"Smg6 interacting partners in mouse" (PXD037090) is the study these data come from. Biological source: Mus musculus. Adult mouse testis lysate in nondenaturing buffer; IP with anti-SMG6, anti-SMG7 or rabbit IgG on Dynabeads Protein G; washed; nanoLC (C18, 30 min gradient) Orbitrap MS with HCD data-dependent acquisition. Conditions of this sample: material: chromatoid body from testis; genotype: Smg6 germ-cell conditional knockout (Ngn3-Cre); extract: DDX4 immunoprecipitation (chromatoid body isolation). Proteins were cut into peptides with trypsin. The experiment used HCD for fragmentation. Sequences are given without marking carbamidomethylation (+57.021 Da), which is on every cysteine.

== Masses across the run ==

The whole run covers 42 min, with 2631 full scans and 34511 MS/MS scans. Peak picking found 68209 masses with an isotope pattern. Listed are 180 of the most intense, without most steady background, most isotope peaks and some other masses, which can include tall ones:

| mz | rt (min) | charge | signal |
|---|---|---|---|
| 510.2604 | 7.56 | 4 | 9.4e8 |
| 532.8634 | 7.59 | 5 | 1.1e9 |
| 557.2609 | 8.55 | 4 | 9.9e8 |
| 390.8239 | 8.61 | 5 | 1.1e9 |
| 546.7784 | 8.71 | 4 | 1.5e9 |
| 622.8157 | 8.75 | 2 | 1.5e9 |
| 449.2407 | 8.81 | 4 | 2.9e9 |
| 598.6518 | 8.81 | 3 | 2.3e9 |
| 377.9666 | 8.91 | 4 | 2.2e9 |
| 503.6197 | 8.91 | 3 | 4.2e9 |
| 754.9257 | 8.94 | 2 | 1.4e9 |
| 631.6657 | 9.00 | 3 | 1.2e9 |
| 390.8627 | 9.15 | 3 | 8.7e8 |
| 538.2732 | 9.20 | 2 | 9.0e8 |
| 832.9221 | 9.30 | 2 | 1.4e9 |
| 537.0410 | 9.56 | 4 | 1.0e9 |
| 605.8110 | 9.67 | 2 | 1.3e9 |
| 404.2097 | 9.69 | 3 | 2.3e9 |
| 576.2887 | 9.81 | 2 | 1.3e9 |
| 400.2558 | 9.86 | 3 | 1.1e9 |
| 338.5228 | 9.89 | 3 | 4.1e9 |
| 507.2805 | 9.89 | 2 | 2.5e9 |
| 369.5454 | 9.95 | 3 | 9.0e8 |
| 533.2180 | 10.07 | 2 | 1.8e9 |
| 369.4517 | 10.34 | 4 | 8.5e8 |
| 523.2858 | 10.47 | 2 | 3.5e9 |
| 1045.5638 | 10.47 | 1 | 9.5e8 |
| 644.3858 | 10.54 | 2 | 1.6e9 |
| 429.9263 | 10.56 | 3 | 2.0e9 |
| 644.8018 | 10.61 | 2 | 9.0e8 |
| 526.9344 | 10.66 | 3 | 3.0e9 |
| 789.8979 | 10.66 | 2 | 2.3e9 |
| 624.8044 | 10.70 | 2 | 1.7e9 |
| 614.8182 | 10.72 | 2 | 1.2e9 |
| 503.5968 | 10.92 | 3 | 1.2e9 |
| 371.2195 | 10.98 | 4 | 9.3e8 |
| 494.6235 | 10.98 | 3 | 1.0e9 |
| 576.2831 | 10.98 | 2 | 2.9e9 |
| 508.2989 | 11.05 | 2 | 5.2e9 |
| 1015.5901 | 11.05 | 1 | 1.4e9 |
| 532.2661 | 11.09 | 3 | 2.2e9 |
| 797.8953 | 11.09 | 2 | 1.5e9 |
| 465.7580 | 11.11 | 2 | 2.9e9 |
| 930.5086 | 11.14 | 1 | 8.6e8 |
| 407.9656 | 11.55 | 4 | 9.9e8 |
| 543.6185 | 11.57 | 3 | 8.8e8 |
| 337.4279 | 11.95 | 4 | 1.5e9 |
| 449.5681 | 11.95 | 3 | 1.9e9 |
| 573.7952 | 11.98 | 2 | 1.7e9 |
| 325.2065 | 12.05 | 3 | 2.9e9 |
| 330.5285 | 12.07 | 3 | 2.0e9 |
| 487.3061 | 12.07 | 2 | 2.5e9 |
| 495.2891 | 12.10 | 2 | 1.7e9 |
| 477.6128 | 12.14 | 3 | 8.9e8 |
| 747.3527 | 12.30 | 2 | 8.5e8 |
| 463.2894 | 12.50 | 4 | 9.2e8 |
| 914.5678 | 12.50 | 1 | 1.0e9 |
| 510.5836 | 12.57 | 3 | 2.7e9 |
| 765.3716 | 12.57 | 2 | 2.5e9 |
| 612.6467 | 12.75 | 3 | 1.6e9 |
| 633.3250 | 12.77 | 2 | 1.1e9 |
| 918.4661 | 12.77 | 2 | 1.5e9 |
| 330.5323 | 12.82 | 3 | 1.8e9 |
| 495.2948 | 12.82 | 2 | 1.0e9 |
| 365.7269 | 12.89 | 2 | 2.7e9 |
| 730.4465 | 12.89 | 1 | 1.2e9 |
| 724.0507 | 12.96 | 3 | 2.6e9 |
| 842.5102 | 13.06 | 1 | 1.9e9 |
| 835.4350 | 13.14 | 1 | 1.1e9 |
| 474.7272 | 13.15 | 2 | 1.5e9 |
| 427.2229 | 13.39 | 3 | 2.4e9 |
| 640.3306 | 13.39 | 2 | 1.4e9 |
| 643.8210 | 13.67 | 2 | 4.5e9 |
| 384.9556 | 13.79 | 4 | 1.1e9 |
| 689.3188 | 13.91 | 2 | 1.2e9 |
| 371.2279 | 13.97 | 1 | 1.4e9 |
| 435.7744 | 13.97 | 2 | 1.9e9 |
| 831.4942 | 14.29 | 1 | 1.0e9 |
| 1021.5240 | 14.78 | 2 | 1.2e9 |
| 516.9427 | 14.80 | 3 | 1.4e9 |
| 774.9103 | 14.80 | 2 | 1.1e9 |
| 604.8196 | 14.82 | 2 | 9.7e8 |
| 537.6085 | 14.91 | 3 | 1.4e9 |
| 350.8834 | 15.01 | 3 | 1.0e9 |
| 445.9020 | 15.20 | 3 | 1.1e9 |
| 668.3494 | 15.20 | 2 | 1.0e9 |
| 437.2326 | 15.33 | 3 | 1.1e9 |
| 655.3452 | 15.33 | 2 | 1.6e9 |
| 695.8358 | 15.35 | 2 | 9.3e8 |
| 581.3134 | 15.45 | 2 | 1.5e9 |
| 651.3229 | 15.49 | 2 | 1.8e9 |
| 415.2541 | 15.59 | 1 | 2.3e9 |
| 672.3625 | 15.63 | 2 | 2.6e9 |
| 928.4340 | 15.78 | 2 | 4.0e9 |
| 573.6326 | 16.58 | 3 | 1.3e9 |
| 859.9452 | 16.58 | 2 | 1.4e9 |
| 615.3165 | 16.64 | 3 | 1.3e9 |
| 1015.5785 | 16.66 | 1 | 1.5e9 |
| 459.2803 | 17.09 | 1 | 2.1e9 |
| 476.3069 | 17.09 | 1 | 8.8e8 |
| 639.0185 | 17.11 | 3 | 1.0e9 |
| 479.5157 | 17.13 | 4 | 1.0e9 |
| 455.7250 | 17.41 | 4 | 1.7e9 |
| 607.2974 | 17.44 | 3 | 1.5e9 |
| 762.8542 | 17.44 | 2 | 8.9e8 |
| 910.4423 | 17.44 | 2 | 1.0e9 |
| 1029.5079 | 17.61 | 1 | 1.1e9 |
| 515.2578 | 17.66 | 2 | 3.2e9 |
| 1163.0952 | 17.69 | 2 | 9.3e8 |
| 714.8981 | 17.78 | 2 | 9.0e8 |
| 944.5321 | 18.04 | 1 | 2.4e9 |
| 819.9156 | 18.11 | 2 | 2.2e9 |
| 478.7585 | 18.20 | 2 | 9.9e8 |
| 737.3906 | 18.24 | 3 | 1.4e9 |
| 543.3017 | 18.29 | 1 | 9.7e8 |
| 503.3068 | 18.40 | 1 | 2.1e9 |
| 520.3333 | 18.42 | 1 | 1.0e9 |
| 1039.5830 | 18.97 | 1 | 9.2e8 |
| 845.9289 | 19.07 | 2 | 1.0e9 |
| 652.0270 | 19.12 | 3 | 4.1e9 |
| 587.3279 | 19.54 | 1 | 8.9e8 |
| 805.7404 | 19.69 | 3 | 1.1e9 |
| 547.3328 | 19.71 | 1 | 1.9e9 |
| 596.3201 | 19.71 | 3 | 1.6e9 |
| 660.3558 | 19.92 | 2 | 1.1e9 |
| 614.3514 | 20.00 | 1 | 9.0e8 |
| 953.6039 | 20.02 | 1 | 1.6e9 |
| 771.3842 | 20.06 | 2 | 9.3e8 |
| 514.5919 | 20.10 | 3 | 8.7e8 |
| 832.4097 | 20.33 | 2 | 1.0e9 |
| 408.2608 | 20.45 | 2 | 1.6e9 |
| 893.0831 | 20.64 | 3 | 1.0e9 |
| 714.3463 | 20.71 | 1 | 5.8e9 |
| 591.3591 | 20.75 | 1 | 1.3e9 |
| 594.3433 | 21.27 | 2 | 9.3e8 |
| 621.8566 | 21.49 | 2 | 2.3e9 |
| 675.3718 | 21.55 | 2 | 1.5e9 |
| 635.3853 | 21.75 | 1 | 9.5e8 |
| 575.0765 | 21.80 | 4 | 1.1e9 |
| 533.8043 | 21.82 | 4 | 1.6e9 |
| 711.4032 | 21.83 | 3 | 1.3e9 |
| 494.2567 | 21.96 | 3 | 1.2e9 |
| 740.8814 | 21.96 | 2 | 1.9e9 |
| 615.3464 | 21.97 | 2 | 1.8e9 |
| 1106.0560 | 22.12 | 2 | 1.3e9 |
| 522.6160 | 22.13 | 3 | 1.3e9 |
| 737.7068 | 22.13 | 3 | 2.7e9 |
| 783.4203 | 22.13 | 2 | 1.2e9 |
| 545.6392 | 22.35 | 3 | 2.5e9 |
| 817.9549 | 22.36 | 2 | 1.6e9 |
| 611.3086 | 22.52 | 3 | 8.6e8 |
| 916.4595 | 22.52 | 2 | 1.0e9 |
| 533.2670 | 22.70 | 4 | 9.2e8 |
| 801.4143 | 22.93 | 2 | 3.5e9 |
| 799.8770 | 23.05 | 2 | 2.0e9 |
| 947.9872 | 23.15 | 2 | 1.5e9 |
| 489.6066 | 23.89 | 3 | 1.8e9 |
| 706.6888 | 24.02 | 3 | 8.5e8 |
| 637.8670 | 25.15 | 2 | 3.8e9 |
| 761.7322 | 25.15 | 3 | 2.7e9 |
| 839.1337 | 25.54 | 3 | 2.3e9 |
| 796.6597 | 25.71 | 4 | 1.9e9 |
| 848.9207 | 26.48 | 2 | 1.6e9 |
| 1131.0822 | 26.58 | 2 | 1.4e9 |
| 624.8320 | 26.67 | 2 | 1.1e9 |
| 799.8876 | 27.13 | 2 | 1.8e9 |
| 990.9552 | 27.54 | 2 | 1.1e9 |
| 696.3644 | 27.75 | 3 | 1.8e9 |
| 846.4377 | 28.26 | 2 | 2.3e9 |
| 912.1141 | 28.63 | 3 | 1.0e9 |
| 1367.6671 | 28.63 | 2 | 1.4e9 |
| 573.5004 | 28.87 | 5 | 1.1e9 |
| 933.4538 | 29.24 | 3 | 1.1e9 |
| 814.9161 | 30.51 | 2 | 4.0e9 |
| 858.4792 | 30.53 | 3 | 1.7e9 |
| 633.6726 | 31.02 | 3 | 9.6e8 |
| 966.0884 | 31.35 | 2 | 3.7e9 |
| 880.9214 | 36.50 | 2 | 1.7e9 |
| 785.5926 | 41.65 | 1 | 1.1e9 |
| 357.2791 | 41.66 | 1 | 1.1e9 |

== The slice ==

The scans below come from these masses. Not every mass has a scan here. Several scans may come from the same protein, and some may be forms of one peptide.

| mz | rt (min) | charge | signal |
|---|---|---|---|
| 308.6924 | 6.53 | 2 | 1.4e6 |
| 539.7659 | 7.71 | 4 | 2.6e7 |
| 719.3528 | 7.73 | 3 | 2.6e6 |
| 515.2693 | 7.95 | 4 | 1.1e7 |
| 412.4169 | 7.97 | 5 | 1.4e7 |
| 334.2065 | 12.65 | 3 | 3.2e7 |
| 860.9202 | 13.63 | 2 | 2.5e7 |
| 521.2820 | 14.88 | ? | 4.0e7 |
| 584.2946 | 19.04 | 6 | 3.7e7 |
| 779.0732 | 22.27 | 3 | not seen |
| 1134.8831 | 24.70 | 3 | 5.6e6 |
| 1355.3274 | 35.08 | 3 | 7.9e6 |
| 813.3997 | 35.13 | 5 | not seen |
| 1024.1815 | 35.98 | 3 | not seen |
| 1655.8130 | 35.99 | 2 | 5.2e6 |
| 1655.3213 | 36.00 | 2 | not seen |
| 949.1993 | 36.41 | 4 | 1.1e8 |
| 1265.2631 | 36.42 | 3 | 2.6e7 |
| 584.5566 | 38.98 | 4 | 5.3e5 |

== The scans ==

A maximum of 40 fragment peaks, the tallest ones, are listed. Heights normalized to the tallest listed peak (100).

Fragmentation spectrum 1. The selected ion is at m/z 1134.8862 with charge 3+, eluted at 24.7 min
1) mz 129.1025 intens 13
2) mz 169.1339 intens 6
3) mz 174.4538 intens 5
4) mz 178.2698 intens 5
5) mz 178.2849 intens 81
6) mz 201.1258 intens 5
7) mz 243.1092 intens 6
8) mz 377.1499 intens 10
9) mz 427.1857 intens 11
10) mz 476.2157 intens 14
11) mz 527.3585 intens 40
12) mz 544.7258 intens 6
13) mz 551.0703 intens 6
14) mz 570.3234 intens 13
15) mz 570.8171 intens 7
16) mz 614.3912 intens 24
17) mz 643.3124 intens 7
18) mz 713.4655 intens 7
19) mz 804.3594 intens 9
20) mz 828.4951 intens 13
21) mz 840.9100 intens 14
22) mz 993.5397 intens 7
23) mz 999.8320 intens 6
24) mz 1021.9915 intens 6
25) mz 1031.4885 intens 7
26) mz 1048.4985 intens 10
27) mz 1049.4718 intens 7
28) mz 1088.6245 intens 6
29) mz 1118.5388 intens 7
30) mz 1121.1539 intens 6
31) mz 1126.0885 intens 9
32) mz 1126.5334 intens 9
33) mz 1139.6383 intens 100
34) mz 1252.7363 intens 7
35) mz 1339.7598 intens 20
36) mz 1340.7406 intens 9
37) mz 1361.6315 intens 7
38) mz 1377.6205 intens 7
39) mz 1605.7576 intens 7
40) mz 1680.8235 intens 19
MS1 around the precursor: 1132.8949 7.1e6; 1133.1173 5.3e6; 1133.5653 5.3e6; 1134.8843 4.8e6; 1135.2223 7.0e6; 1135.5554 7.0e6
Likeliest peptide: LMKDEACSLSGANSELDNQSLPDVDVSPGLLK (90%)
Assignments: {"527.3585": "y5", "614.3912": "y6", "713.4655": "y7", "828.4951": "y8", "1139.6383": "y11", "570.3234": "y11^2+", "1252.7363": "y12", "1339.7598": "y13", "1048.4985": "b9", "1377.6205": "b13", "129.1025": "y1-H2O", "1126.0885": "y22-NH3^2+", "201.1258": "int(SL)", "243.1092": "int(NQ)", "427.1857": "int(PDVD)"}

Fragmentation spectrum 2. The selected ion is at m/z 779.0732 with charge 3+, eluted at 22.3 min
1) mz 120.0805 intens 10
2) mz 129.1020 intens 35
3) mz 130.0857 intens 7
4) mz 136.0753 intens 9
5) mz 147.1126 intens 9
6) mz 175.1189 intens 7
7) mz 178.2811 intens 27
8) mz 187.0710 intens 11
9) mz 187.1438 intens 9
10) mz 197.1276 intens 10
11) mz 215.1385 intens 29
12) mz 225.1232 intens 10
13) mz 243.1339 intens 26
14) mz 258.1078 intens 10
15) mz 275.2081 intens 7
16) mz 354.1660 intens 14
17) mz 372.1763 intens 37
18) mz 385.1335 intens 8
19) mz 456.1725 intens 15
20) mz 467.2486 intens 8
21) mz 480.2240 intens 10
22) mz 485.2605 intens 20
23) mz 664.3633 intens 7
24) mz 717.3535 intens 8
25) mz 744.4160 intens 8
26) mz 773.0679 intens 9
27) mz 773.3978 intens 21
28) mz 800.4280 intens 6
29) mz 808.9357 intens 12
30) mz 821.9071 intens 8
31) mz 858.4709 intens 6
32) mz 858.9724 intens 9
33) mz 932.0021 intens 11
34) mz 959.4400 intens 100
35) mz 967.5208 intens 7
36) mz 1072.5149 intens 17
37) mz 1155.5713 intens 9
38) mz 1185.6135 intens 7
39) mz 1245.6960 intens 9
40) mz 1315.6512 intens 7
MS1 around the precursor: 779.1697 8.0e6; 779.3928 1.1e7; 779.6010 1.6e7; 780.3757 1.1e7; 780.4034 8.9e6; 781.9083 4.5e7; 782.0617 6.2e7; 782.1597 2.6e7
Likeliest peptide: QSGEAFVELESEDDVKLALKK (90%)
Assignments: {"147.1126": "y1", "275.2081": "y2", "1245.6960": "y11", "744.4160": "y13^2+", "808.9357": "y14^2+", "858.4709": "y15^2+", "932.0021": "y16^2+", "967.5208": "y17^2+", "129.1020": "y1-H2O", "130.0857": "y1-NH3", "800.4280": "y14-NH3^2+", "385.1335": "b4-NH3", "456.1725": "b5-NH3", "773.0679": "p-H2O^3+", "773.3978": "p-NH3^3+", "258.1078": "int(GEA)", "120.0805": "immonium F", "858.9724": "y15^2+ M+1"}
Likely also present: EIEIIPLQRDDES, 2+, precursor 778.89. Ions: b2 243.1339, b3 372.1763, b4 485.2605, y8 959.4400, y9 1072.5149

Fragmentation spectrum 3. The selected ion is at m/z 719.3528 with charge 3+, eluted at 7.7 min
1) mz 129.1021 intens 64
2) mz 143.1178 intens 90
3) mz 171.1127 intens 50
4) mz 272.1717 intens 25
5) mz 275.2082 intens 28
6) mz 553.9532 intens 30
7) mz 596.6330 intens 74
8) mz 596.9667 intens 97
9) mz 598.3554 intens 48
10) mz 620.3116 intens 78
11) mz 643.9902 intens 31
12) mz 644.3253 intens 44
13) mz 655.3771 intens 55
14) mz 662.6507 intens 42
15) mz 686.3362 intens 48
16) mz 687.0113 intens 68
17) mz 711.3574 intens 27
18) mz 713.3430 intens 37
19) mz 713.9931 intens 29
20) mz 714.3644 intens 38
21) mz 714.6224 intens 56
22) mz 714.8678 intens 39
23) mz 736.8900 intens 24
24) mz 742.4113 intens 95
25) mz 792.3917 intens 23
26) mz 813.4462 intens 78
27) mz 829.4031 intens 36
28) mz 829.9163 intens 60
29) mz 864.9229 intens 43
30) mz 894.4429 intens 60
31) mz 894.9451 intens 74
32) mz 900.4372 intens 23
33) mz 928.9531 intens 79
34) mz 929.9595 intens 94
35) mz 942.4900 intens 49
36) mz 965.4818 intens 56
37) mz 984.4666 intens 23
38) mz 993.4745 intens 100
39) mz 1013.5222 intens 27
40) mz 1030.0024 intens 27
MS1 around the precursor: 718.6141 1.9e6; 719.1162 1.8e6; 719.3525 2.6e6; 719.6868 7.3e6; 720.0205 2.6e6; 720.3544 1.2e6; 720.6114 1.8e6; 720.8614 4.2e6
Likeliest peptide: AVEGAAGKQHESQAMEEGKAK (90%)
Assignments: {"792.3917": "y7", "829.4031": "y15^2+", "864.9229": "y16^2+", "900.4372": "y17^2+", "928.9531": "y18^2+", "993.4745": "y19^2+", "662.6507": "y19^3+", "171.1127": "b2", "129.1021": "y1-H2O", "644.3253": "y6-NH3", "984.4666": "y19-H2O^2+", "143.1178": "a2", "713.3430": "p-H2O^3+"}

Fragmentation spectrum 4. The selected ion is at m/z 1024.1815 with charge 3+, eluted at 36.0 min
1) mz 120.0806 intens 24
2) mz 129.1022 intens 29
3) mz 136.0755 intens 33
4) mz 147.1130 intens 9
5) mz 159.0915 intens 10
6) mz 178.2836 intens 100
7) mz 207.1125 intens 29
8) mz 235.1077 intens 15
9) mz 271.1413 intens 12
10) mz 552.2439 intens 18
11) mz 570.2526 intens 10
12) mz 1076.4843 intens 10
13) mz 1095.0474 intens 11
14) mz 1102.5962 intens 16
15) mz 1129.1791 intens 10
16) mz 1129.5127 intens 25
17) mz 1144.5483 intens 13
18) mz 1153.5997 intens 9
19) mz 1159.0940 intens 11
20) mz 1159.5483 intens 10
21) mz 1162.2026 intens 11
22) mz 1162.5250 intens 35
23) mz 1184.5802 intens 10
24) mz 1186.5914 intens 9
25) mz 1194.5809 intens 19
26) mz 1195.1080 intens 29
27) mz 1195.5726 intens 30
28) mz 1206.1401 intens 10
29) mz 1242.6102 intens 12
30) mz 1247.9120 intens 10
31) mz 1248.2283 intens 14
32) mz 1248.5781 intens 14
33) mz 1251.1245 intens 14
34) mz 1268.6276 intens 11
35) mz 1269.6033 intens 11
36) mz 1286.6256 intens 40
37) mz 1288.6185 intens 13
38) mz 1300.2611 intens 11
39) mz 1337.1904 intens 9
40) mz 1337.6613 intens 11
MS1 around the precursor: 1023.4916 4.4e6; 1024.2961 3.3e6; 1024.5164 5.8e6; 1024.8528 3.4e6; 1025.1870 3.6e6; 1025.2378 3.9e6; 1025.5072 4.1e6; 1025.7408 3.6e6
Likeliest peptide: SFYTAIAQAFLSNEKLPNLDCIQNANK (90%)
Assignments: {"147.1130": "y1", "1286.6256": "y11", "1095.0474": "y19^2+", "1159.0940": "y20^2+", "1194.5809": "y21^2+", "1251.1245": "y22^2+", "1337.1904": "y24^2+", "235.1077": "b2", "570.2526": "b5", "129.1022": "y1-H2O", "1268.6276": "y11-H2O", "1269.6033": "y11-NH3", "1242.6102": "y22-NH3^2+", "552.2439": "b5-H2O", "207.1125": "a2", "271.1413": "int(AQA)", "120.0806": "immonium F", "136.0755": "immonium Y"}

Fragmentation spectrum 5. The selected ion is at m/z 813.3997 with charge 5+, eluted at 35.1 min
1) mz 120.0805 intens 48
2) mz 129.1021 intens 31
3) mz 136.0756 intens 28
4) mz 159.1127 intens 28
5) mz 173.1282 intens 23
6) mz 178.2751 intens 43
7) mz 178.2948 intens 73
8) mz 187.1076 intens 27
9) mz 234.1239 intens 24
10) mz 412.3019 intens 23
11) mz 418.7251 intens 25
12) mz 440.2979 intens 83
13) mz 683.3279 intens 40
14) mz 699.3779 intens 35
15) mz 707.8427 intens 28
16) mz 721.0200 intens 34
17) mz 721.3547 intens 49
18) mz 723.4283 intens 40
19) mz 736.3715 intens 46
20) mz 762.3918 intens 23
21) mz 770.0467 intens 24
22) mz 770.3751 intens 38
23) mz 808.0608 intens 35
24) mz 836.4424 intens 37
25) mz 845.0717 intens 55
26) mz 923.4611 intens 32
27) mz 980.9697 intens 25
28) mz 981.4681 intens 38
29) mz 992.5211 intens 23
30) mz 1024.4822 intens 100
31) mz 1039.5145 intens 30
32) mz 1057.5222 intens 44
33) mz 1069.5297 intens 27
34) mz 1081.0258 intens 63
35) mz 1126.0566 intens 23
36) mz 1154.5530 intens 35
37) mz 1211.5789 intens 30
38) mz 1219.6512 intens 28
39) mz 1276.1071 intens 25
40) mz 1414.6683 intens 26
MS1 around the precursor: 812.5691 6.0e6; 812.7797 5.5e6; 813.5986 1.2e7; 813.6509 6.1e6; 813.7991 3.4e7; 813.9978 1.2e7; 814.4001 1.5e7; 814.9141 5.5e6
Likeliest peptide: LRGLPWSCSIEDVQNFLSDCTIHDGVAGVHFIYTR (90%)
Assignments: {"699.3779": "y5", "836.4424": "y6", "418.7251": "y6^2+", "992.5211": "y8", "1219.6512": "y11", "736.3715": "y13^2+", "923.4611": "y16^2+", "980.9697": "y17^2+", "1024.4822": "y18^2+", "683.3279": "y18^3+", "1081.0258": "y19^2+", "721.0200": "y19^3+", "1154.5530": "y20^2+", "770.0467": "y20^3+", "1211.5789": "y21^2+", "808.0608": "y21^3+", "440.2979": "b4", "723.4283": "b6", "1057.5222": "b9", "1414.6683": "b12", "707.8427": "b12^2+", "1039.5145": "b9-H2O", "412.3019": "a4", "120.0805": "immonium F", "136.0756": "immonium Y", "721.3547": "y19^3+ M+1", "770.3751": "y20^3+ M+1", "981.4681": "y17^2+ M+1"}

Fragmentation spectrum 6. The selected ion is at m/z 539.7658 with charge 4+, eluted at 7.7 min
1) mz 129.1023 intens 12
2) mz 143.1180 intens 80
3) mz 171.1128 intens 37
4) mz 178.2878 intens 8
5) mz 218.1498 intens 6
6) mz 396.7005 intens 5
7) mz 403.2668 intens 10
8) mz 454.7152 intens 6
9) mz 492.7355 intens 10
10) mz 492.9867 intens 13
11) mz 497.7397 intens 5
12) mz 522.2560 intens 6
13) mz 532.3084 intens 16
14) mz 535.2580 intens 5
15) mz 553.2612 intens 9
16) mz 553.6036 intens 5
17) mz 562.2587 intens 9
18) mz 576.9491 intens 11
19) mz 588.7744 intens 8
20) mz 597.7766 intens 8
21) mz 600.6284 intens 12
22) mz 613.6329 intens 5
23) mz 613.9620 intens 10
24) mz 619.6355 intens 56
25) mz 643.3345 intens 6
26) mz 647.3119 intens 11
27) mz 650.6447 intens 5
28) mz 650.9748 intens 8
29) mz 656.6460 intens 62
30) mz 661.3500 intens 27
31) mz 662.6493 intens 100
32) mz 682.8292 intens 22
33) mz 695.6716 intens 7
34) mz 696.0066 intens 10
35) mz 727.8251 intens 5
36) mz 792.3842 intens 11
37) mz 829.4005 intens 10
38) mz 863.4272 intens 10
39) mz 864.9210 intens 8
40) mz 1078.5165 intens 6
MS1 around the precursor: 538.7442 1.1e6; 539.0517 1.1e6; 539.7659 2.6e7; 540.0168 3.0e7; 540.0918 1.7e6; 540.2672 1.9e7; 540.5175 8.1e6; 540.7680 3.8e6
The same neutral mass as scan 3, in a different charge state and at about the same time. The peaks in common include that scan's b2, y7, y15^2+, y16^2+ and y19^3+.
Likeliest peptide: AVEGAAGKQHESQAMEEGKAK (99%)
Assignments: {"218.1498": "y2", "403.2668": "y4", "532.3084": "y5", "661.3500": "y6", "792.3842": "y7", "396.7005": "y7^2+", "863.4272": "y8", "829.4005": "y15^2+", "864.9210": "y16^2+", "576.9491": "y16^3+", "600.6284": "y17^3+", "619.6355": "y18^3+", "662.6493": "y19^3+", "695.6716": "y20^3+", "171.1128": "b2", "1078.5165": "b11", "647.3119": "b13^2+", "682.8292": "b14^2+", "129.1023": "y1-H2O", "643.3345": "y6-H2O", "143.1180": "a2", "535.2580": "p-H2O^4+", "696.0066": "y20^3+ M+1"}

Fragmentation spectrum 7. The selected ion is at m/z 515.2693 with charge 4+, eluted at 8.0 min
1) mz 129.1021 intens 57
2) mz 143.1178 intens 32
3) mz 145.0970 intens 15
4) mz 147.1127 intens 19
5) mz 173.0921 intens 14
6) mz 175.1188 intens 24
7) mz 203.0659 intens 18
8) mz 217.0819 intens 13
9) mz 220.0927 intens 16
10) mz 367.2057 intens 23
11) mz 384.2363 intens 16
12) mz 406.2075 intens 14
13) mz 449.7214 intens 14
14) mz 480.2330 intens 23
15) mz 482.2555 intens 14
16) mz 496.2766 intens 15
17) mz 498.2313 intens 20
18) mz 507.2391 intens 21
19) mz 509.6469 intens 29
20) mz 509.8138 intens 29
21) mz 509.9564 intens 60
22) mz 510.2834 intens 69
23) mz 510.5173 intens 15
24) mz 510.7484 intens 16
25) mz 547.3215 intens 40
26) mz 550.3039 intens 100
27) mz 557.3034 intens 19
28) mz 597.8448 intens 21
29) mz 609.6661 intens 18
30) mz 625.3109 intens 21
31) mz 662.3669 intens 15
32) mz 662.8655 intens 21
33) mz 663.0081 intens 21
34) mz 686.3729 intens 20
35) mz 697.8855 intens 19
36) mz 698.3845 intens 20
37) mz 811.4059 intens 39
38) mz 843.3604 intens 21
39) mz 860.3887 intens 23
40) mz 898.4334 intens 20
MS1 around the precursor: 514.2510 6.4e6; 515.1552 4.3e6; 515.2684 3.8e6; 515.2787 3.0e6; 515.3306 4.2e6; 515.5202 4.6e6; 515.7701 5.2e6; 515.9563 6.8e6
Likeliest peptide: ACDQKEKVPGPDRPHPVK (90%)
Assignments: {"147.1127": "y1", "550.3039": "y10^2+", "367.2057": "y10^3+", "609.6661": "y16^3+", "663.0081": "y17^3+", "860.3887": "b7", "480.2330": "b8^2+", "129.1021": "y1-H2O", "843.3604": "b7-NH3", "898.4334": "b16-NH3^2+"}

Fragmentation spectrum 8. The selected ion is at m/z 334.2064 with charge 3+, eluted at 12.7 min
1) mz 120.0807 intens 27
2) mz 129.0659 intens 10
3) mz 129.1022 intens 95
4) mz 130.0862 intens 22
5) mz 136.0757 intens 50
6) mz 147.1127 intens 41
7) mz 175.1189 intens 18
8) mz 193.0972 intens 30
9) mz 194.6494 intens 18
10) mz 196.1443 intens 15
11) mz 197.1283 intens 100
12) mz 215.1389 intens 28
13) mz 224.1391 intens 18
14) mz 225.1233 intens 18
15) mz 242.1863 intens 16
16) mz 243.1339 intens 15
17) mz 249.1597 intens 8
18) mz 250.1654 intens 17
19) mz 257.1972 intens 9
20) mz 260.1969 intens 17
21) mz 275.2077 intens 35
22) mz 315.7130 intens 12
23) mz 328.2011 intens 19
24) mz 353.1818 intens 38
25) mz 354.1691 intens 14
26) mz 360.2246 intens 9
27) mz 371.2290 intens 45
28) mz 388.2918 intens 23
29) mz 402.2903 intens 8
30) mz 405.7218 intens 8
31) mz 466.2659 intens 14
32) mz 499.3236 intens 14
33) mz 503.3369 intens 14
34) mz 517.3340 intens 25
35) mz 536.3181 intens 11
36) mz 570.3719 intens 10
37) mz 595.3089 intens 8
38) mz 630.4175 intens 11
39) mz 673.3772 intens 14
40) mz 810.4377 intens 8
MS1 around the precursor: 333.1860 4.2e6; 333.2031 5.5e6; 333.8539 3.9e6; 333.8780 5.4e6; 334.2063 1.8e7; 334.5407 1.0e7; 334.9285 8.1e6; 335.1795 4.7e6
Likeliest peptide: QLELEIKK (99%)
Assignments: {"147.1127": "y1", "275.2077": "y2", "388.2918": "y3", "194.6494": "y3^2+", "517.3340": "y4", "630.4175": "y5", "315.7130": "y5^2+", "129.1022": "y1-H2O", "130.0862": "y1-NH3", "257.1972": "y2-H2O", "499.3236": "y4-H2O", "250.1654": "y4-H2O^2+", "371.2290": "y6-H2O^2+", "224.1391": "b2-H2O", "225.1233": "b2-NH3", "353.1818": "b3-H2O", "354.1691": "b3-NH3", "466.2659": "b4-H2O", "595.3089": "b5-H2O", "328.2011": "p-H2O^3+", "215.1389": "int(LE-CO)", "242.1863": "int(IK)", "243.1339": "int(LE)"}

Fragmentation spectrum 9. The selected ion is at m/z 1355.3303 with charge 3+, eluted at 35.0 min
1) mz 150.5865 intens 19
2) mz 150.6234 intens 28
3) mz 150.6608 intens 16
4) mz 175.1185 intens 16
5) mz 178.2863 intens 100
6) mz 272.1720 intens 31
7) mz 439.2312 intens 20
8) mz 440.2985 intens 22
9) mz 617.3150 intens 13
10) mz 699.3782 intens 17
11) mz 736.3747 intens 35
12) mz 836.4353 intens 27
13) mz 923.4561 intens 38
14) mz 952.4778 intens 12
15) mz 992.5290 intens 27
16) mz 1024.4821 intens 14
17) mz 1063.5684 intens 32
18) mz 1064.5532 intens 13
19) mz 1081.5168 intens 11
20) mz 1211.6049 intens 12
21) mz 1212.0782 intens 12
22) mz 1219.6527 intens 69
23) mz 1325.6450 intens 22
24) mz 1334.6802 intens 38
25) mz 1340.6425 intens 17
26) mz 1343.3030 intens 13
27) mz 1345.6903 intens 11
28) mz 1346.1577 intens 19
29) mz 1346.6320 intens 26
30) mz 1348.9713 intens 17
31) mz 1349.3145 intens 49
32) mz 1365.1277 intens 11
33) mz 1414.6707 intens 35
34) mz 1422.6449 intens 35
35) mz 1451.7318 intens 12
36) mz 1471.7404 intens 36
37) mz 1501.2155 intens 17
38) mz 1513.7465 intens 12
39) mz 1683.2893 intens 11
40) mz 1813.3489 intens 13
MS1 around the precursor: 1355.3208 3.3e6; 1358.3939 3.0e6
Likeliest peptide: LRGLPWSCSIEDVQNFLSDCTIHDGVAGVHFIYTR at M+1 (75%) / LRGLPWSCSIEDVQN(deam)FLSDCTIHDGVAGVHFIYTR (10%)
The extra dalton could be deamidation or an isotope peak.
Assignments (first sequence): {"175.1185": "y1", "439.2312": "y3", "699.3782": "y5", "836.4353": "y6", "992.5290": "y8", "1063.5684": "y9", "1219.6527": "y11", "1334.6802": "y12", "1471.7404": "y13", "736.3747": "y13^2+", "923.4561": "y16^2+", "1024.4821": "y18^2+", "440.2985": "b4", "1414.6707": "b12", "1513.7465": "b13", "1365.1277": "b23^2+", "1422.6449": "b24^2+", "952.4778": "b8-H2O", "1348.9713": "p-H2O^3+", "1349.3145": "p-NH3^3+"}

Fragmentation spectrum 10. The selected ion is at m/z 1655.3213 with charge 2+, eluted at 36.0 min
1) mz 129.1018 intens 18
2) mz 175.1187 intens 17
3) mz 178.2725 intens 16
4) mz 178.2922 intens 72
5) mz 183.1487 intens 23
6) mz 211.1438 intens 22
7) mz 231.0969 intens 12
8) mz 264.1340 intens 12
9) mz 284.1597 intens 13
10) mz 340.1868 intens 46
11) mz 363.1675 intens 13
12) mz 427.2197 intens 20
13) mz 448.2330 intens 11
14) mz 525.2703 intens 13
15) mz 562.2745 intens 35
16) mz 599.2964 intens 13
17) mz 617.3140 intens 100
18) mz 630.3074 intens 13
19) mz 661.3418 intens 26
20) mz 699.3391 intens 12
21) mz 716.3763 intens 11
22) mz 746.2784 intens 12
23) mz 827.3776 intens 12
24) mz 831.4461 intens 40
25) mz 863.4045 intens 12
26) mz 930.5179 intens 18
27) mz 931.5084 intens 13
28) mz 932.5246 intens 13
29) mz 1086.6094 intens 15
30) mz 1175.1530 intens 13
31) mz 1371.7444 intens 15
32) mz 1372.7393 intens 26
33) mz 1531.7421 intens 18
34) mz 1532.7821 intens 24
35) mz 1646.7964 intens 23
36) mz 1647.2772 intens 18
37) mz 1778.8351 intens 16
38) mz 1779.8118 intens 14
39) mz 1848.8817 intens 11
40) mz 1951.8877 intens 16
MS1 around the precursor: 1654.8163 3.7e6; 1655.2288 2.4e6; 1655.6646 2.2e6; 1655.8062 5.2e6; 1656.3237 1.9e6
Likeliest peptide: STLATSSSQPVWLTAMDCPTSGVVGLVNCLR at M+2 (90%)
Assignments: {"175.1187": "y1", "448.2330": "y3", "562.2745": "y4", "661.3418": "y5", "831.4461": "y7", "930.5179": "y8", "1086.6094": "y10", "1371.7444": "y13", "1646.7964": "y15", "1848.8817": "y17", "863.4045": "b9", "284.1597": "b3-H2O", "630.3074": "b7-H2O", "1372.7393": "y13 M+1"}

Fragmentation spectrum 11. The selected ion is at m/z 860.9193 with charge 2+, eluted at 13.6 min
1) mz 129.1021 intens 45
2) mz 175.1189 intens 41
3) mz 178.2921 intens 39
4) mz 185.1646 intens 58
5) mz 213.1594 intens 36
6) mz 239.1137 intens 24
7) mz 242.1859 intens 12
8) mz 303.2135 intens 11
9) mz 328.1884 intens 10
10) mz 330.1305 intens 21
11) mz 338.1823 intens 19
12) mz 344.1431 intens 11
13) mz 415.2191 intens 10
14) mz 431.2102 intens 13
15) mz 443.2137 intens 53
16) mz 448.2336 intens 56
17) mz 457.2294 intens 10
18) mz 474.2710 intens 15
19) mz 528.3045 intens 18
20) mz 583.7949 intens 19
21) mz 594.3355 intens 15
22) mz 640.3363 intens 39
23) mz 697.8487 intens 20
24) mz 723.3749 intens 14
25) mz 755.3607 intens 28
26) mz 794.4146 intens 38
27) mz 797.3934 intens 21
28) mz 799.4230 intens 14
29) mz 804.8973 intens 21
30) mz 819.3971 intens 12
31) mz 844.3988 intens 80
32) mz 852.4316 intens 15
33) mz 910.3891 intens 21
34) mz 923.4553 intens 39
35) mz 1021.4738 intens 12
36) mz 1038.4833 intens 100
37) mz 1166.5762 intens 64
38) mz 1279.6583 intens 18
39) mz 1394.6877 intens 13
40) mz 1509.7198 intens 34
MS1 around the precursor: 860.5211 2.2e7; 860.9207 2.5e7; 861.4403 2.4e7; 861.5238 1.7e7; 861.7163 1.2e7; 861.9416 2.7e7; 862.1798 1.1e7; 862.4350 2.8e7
Likeliest peptide: not identified

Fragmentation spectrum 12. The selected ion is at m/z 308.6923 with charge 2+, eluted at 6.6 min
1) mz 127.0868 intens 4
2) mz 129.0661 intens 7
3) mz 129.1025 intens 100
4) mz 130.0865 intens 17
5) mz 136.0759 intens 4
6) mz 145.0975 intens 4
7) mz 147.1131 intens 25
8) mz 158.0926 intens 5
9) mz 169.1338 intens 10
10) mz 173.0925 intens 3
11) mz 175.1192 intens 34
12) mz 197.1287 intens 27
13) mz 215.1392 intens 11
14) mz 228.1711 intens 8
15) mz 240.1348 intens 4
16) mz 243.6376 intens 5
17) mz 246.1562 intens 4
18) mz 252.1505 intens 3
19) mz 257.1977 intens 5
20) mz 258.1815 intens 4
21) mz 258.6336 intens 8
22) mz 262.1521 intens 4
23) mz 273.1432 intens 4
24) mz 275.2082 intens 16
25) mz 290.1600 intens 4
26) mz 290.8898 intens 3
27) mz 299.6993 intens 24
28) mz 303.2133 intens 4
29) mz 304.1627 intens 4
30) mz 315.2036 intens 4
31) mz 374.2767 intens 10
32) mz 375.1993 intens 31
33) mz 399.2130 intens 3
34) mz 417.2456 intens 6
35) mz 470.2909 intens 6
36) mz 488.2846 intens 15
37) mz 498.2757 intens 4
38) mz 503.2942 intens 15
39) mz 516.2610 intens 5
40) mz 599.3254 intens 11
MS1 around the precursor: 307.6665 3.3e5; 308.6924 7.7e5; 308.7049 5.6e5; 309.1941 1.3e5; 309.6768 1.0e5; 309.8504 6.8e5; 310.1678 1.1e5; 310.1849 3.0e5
Likeliest peptide: KVAGGGK (90%)
Assignments: {"147.1131": "y1", "488.2846": "y6", "228.1711": "b2", "129.1025": "y1-H2O", "130.0865": "y1-NH3"}

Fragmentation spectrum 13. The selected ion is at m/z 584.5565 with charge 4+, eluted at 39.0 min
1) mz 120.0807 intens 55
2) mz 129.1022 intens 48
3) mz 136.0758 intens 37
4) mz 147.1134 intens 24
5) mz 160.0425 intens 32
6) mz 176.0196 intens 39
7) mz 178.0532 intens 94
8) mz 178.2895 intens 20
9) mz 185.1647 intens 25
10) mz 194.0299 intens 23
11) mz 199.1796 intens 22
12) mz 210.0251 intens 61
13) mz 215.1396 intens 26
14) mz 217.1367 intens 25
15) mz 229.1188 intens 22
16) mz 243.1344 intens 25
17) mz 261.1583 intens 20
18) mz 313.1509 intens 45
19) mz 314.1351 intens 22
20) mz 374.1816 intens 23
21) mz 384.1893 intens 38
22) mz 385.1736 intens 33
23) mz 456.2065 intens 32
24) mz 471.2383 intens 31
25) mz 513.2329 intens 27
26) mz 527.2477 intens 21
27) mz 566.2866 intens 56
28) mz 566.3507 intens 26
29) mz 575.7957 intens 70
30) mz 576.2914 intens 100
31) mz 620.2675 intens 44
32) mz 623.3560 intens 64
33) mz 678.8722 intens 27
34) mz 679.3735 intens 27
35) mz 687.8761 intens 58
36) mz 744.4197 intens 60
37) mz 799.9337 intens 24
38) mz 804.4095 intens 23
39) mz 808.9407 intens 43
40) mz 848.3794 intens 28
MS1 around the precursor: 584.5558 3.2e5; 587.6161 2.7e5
The same neutral mass as scan 2, in a different charge state, but 17 min later. Shared peaks include that scan's y1, y13^2+ and y14^2+.
Likeliest peptide: QSGEAFVELESEDDVKLALKK (90%)
Assignments: {"147.1134": "y1", "623.3560": "y11^2+", "687.8761": "y12^2+", "744.4197": "y13^2+", "808.9407": "y14^2+", "620.2675": "b6", "848.3794": "b8", "129.1022": "y1-H2O", "678.8722": "y12-H2O^2+", "799.9337": "y14-H2O^2+", "120.0807": "immonium F", "679.3735": "y12-H2O^2+ M+1"}

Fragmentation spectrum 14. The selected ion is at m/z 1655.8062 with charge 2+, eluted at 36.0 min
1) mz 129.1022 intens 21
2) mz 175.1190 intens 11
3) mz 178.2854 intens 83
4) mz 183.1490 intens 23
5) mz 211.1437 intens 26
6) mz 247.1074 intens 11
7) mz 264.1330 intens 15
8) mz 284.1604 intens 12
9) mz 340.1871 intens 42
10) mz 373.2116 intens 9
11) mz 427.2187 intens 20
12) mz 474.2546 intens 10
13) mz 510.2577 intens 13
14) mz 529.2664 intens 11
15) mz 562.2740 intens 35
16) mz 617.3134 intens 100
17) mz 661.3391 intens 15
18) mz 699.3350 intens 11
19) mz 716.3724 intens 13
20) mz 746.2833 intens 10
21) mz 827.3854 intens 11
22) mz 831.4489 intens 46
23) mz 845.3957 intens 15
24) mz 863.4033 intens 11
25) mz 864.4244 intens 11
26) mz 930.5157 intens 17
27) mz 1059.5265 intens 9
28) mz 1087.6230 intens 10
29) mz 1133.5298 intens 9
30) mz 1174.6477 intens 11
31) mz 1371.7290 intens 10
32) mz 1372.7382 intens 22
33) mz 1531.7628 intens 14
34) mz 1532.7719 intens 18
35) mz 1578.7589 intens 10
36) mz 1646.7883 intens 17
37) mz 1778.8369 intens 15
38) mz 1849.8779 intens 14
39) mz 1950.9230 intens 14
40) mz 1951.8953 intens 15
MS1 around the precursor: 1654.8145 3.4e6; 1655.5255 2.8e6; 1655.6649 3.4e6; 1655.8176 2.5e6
Likeliest peptide: STLATSSSQPVWLTAMDCPTSGVVGLVNCLR at M+3 (90%)
Assignments: {"175.1190": "y1", "562.2740": "y4", "661.3391": "y5", "831.4489": "y7", "930.5157": "y8", "1371.7290": "y13", "1531.7628": "y14", "1646.7883": "y15", "373.2116": "b4", "474.2546": "b5", "863.4033": "b9", "1059.5265": "b11", "284.1604": "b3-H2O", "845.3957": "b9-H2O", "1372.7382": "y13 M+1", "1532.7719": "y14 M+1"}

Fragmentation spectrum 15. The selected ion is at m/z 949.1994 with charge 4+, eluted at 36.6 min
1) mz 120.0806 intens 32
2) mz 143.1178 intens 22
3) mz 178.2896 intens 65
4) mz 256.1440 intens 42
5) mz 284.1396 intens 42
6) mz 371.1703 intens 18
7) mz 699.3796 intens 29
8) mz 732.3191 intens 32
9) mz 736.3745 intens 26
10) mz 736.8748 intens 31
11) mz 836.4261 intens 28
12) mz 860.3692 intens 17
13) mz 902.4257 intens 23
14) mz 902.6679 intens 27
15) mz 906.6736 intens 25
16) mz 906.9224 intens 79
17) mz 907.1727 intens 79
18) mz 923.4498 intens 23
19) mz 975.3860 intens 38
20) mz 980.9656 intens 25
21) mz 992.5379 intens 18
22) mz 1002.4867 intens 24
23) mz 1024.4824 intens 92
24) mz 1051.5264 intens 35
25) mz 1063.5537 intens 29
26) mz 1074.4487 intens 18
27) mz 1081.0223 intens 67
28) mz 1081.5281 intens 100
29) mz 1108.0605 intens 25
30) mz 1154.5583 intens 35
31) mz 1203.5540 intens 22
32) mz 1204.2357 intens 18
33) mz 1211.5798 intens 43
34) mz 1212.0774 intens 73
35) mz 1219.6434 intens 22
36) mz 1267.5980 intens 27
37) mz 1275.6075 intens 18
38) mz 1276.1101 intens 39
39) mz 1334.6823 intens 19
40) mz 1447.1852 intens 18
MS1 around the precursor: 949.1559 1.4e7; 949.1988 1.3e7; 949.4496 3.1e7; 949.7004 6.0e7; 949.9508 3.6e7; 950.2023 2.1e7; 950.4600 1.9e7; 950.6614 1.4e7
Compared with scan 5, this peptide measures about 269.19 Da lighter. Recurring here: scan 5's y11, y13^2+, y16^2+, y17^2+, y18^2+, y19^2+, y20^2+ and y21^2+.
Likeliest peptide: GLPWSCSIEDVQNFLSDCTIHDGVAGVHFIYTR (90%)
Assignments: {"699.3796": "y5", "992.5379": "y8", "1063.5537": "y9", "1219.6434": "y11", "1334.6823": "y12", "736.3745": "y13^2+", "923.4498": "y16^2+", "980.9656": "y17^2+", "1024.4824": "y18^2+", "1081.0223": "y19^2+", "1154.5583": "y20^2+", "1211.5798": "y21^2+", "1275.6075": "y22^2+", "1447.1852": "y25^2+", "906.6736": "y31^4+", "143.1178": "a2", "371.1703": "int(PWS)", "120.0806": "immonium F", "736.8748": "y13^2+ M+1", "906.9224": "y31^4+ M+1", "907.1727": "y31^4+ M+2", "1081.5281": "y19^2+ M+1", "1212.0774": "y21^2+ M+1", "1276.1101": "y22^2+ M+1"}

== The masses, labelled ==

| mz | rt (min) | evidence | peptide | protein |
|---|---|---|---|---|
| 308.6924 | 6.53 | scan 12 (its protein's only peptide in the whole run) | KVAGGGK | Tspyl4 (rests on one peptide) |
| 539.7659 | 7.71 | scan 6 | AVEGAAGKQHESQAMEEGKAK | Fkbp5 |
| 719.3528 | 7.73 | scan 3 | AVEGAAGKQHESQAMEEGKAK | Fkbp5 |
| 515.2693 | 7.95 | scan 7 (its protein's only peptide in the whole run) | ACDQKEKVPGPDRPHPVK | Safb2 (rests on one peptide) |
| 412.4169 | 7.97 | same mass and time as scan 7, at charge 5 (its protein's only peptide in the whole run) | ACDQKEKVPGPDRPHPVK | Safb2 (rests on one peptide) |
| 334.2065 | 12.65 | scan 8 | QLELEIKK | Chmp2b |
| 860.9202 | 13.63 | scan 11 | unlabelled | - |
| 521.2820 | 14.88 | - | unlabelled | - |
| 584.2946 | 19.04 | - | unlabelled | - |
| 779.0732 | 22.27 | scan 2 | QSGEAFVELESEDDVKLALKK | Hnrnpf |
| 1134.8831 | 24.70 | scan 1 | LMKDEACSLSGANSELDNQSLPDVDVSPGLLK | Rbm44 |
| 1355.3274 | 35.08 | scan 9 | LRGLPWSCSIEDVQNFLSDCTIHDGVAGVHFIYTR at M+1 (uncertain) | Hnrnpf |
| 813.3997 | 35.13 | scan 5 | LRGLPWSCSIEDVQNFLSDCTIHDGVAGVHFIYTR | Hnrnpf |
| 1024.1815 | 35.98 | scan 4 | SFYTAIAQAFLSNEKLPNLDCIQNANK | Ubr5 |
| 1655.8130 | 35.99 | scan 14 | STLATSSSQPVWLTAMDCPTSGVVGLVNCLR at M+3 | Fasn |
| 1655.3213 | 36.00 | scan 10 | STLATSSSQPVWLTAMDCPTSGVVGLVNCLR at M+2 | Fasn |
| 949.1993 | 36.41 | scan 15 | GLPWSCSIEDVQNFLSDCTIHDGVAGVHFIYTR | Hnrnpf |
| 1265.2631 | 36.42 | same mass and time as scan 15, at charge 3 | GLPWSCSIEDVQNFLSDCTIHDGVAGVHFIYTR | Hnrnpf |
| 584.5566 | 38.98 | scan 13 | QSGEAFVELESEDDVKLALKK | Hnrnpf |

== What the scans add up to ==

- Scans 2, 5, 9, 13 and 15: 3 peptides of Heterogeneous nuclear ribonucleoprotein F (Hnrnpf, Q9Z2X1). These scans cover residues 15-49 and 53-73 of its 415 residues.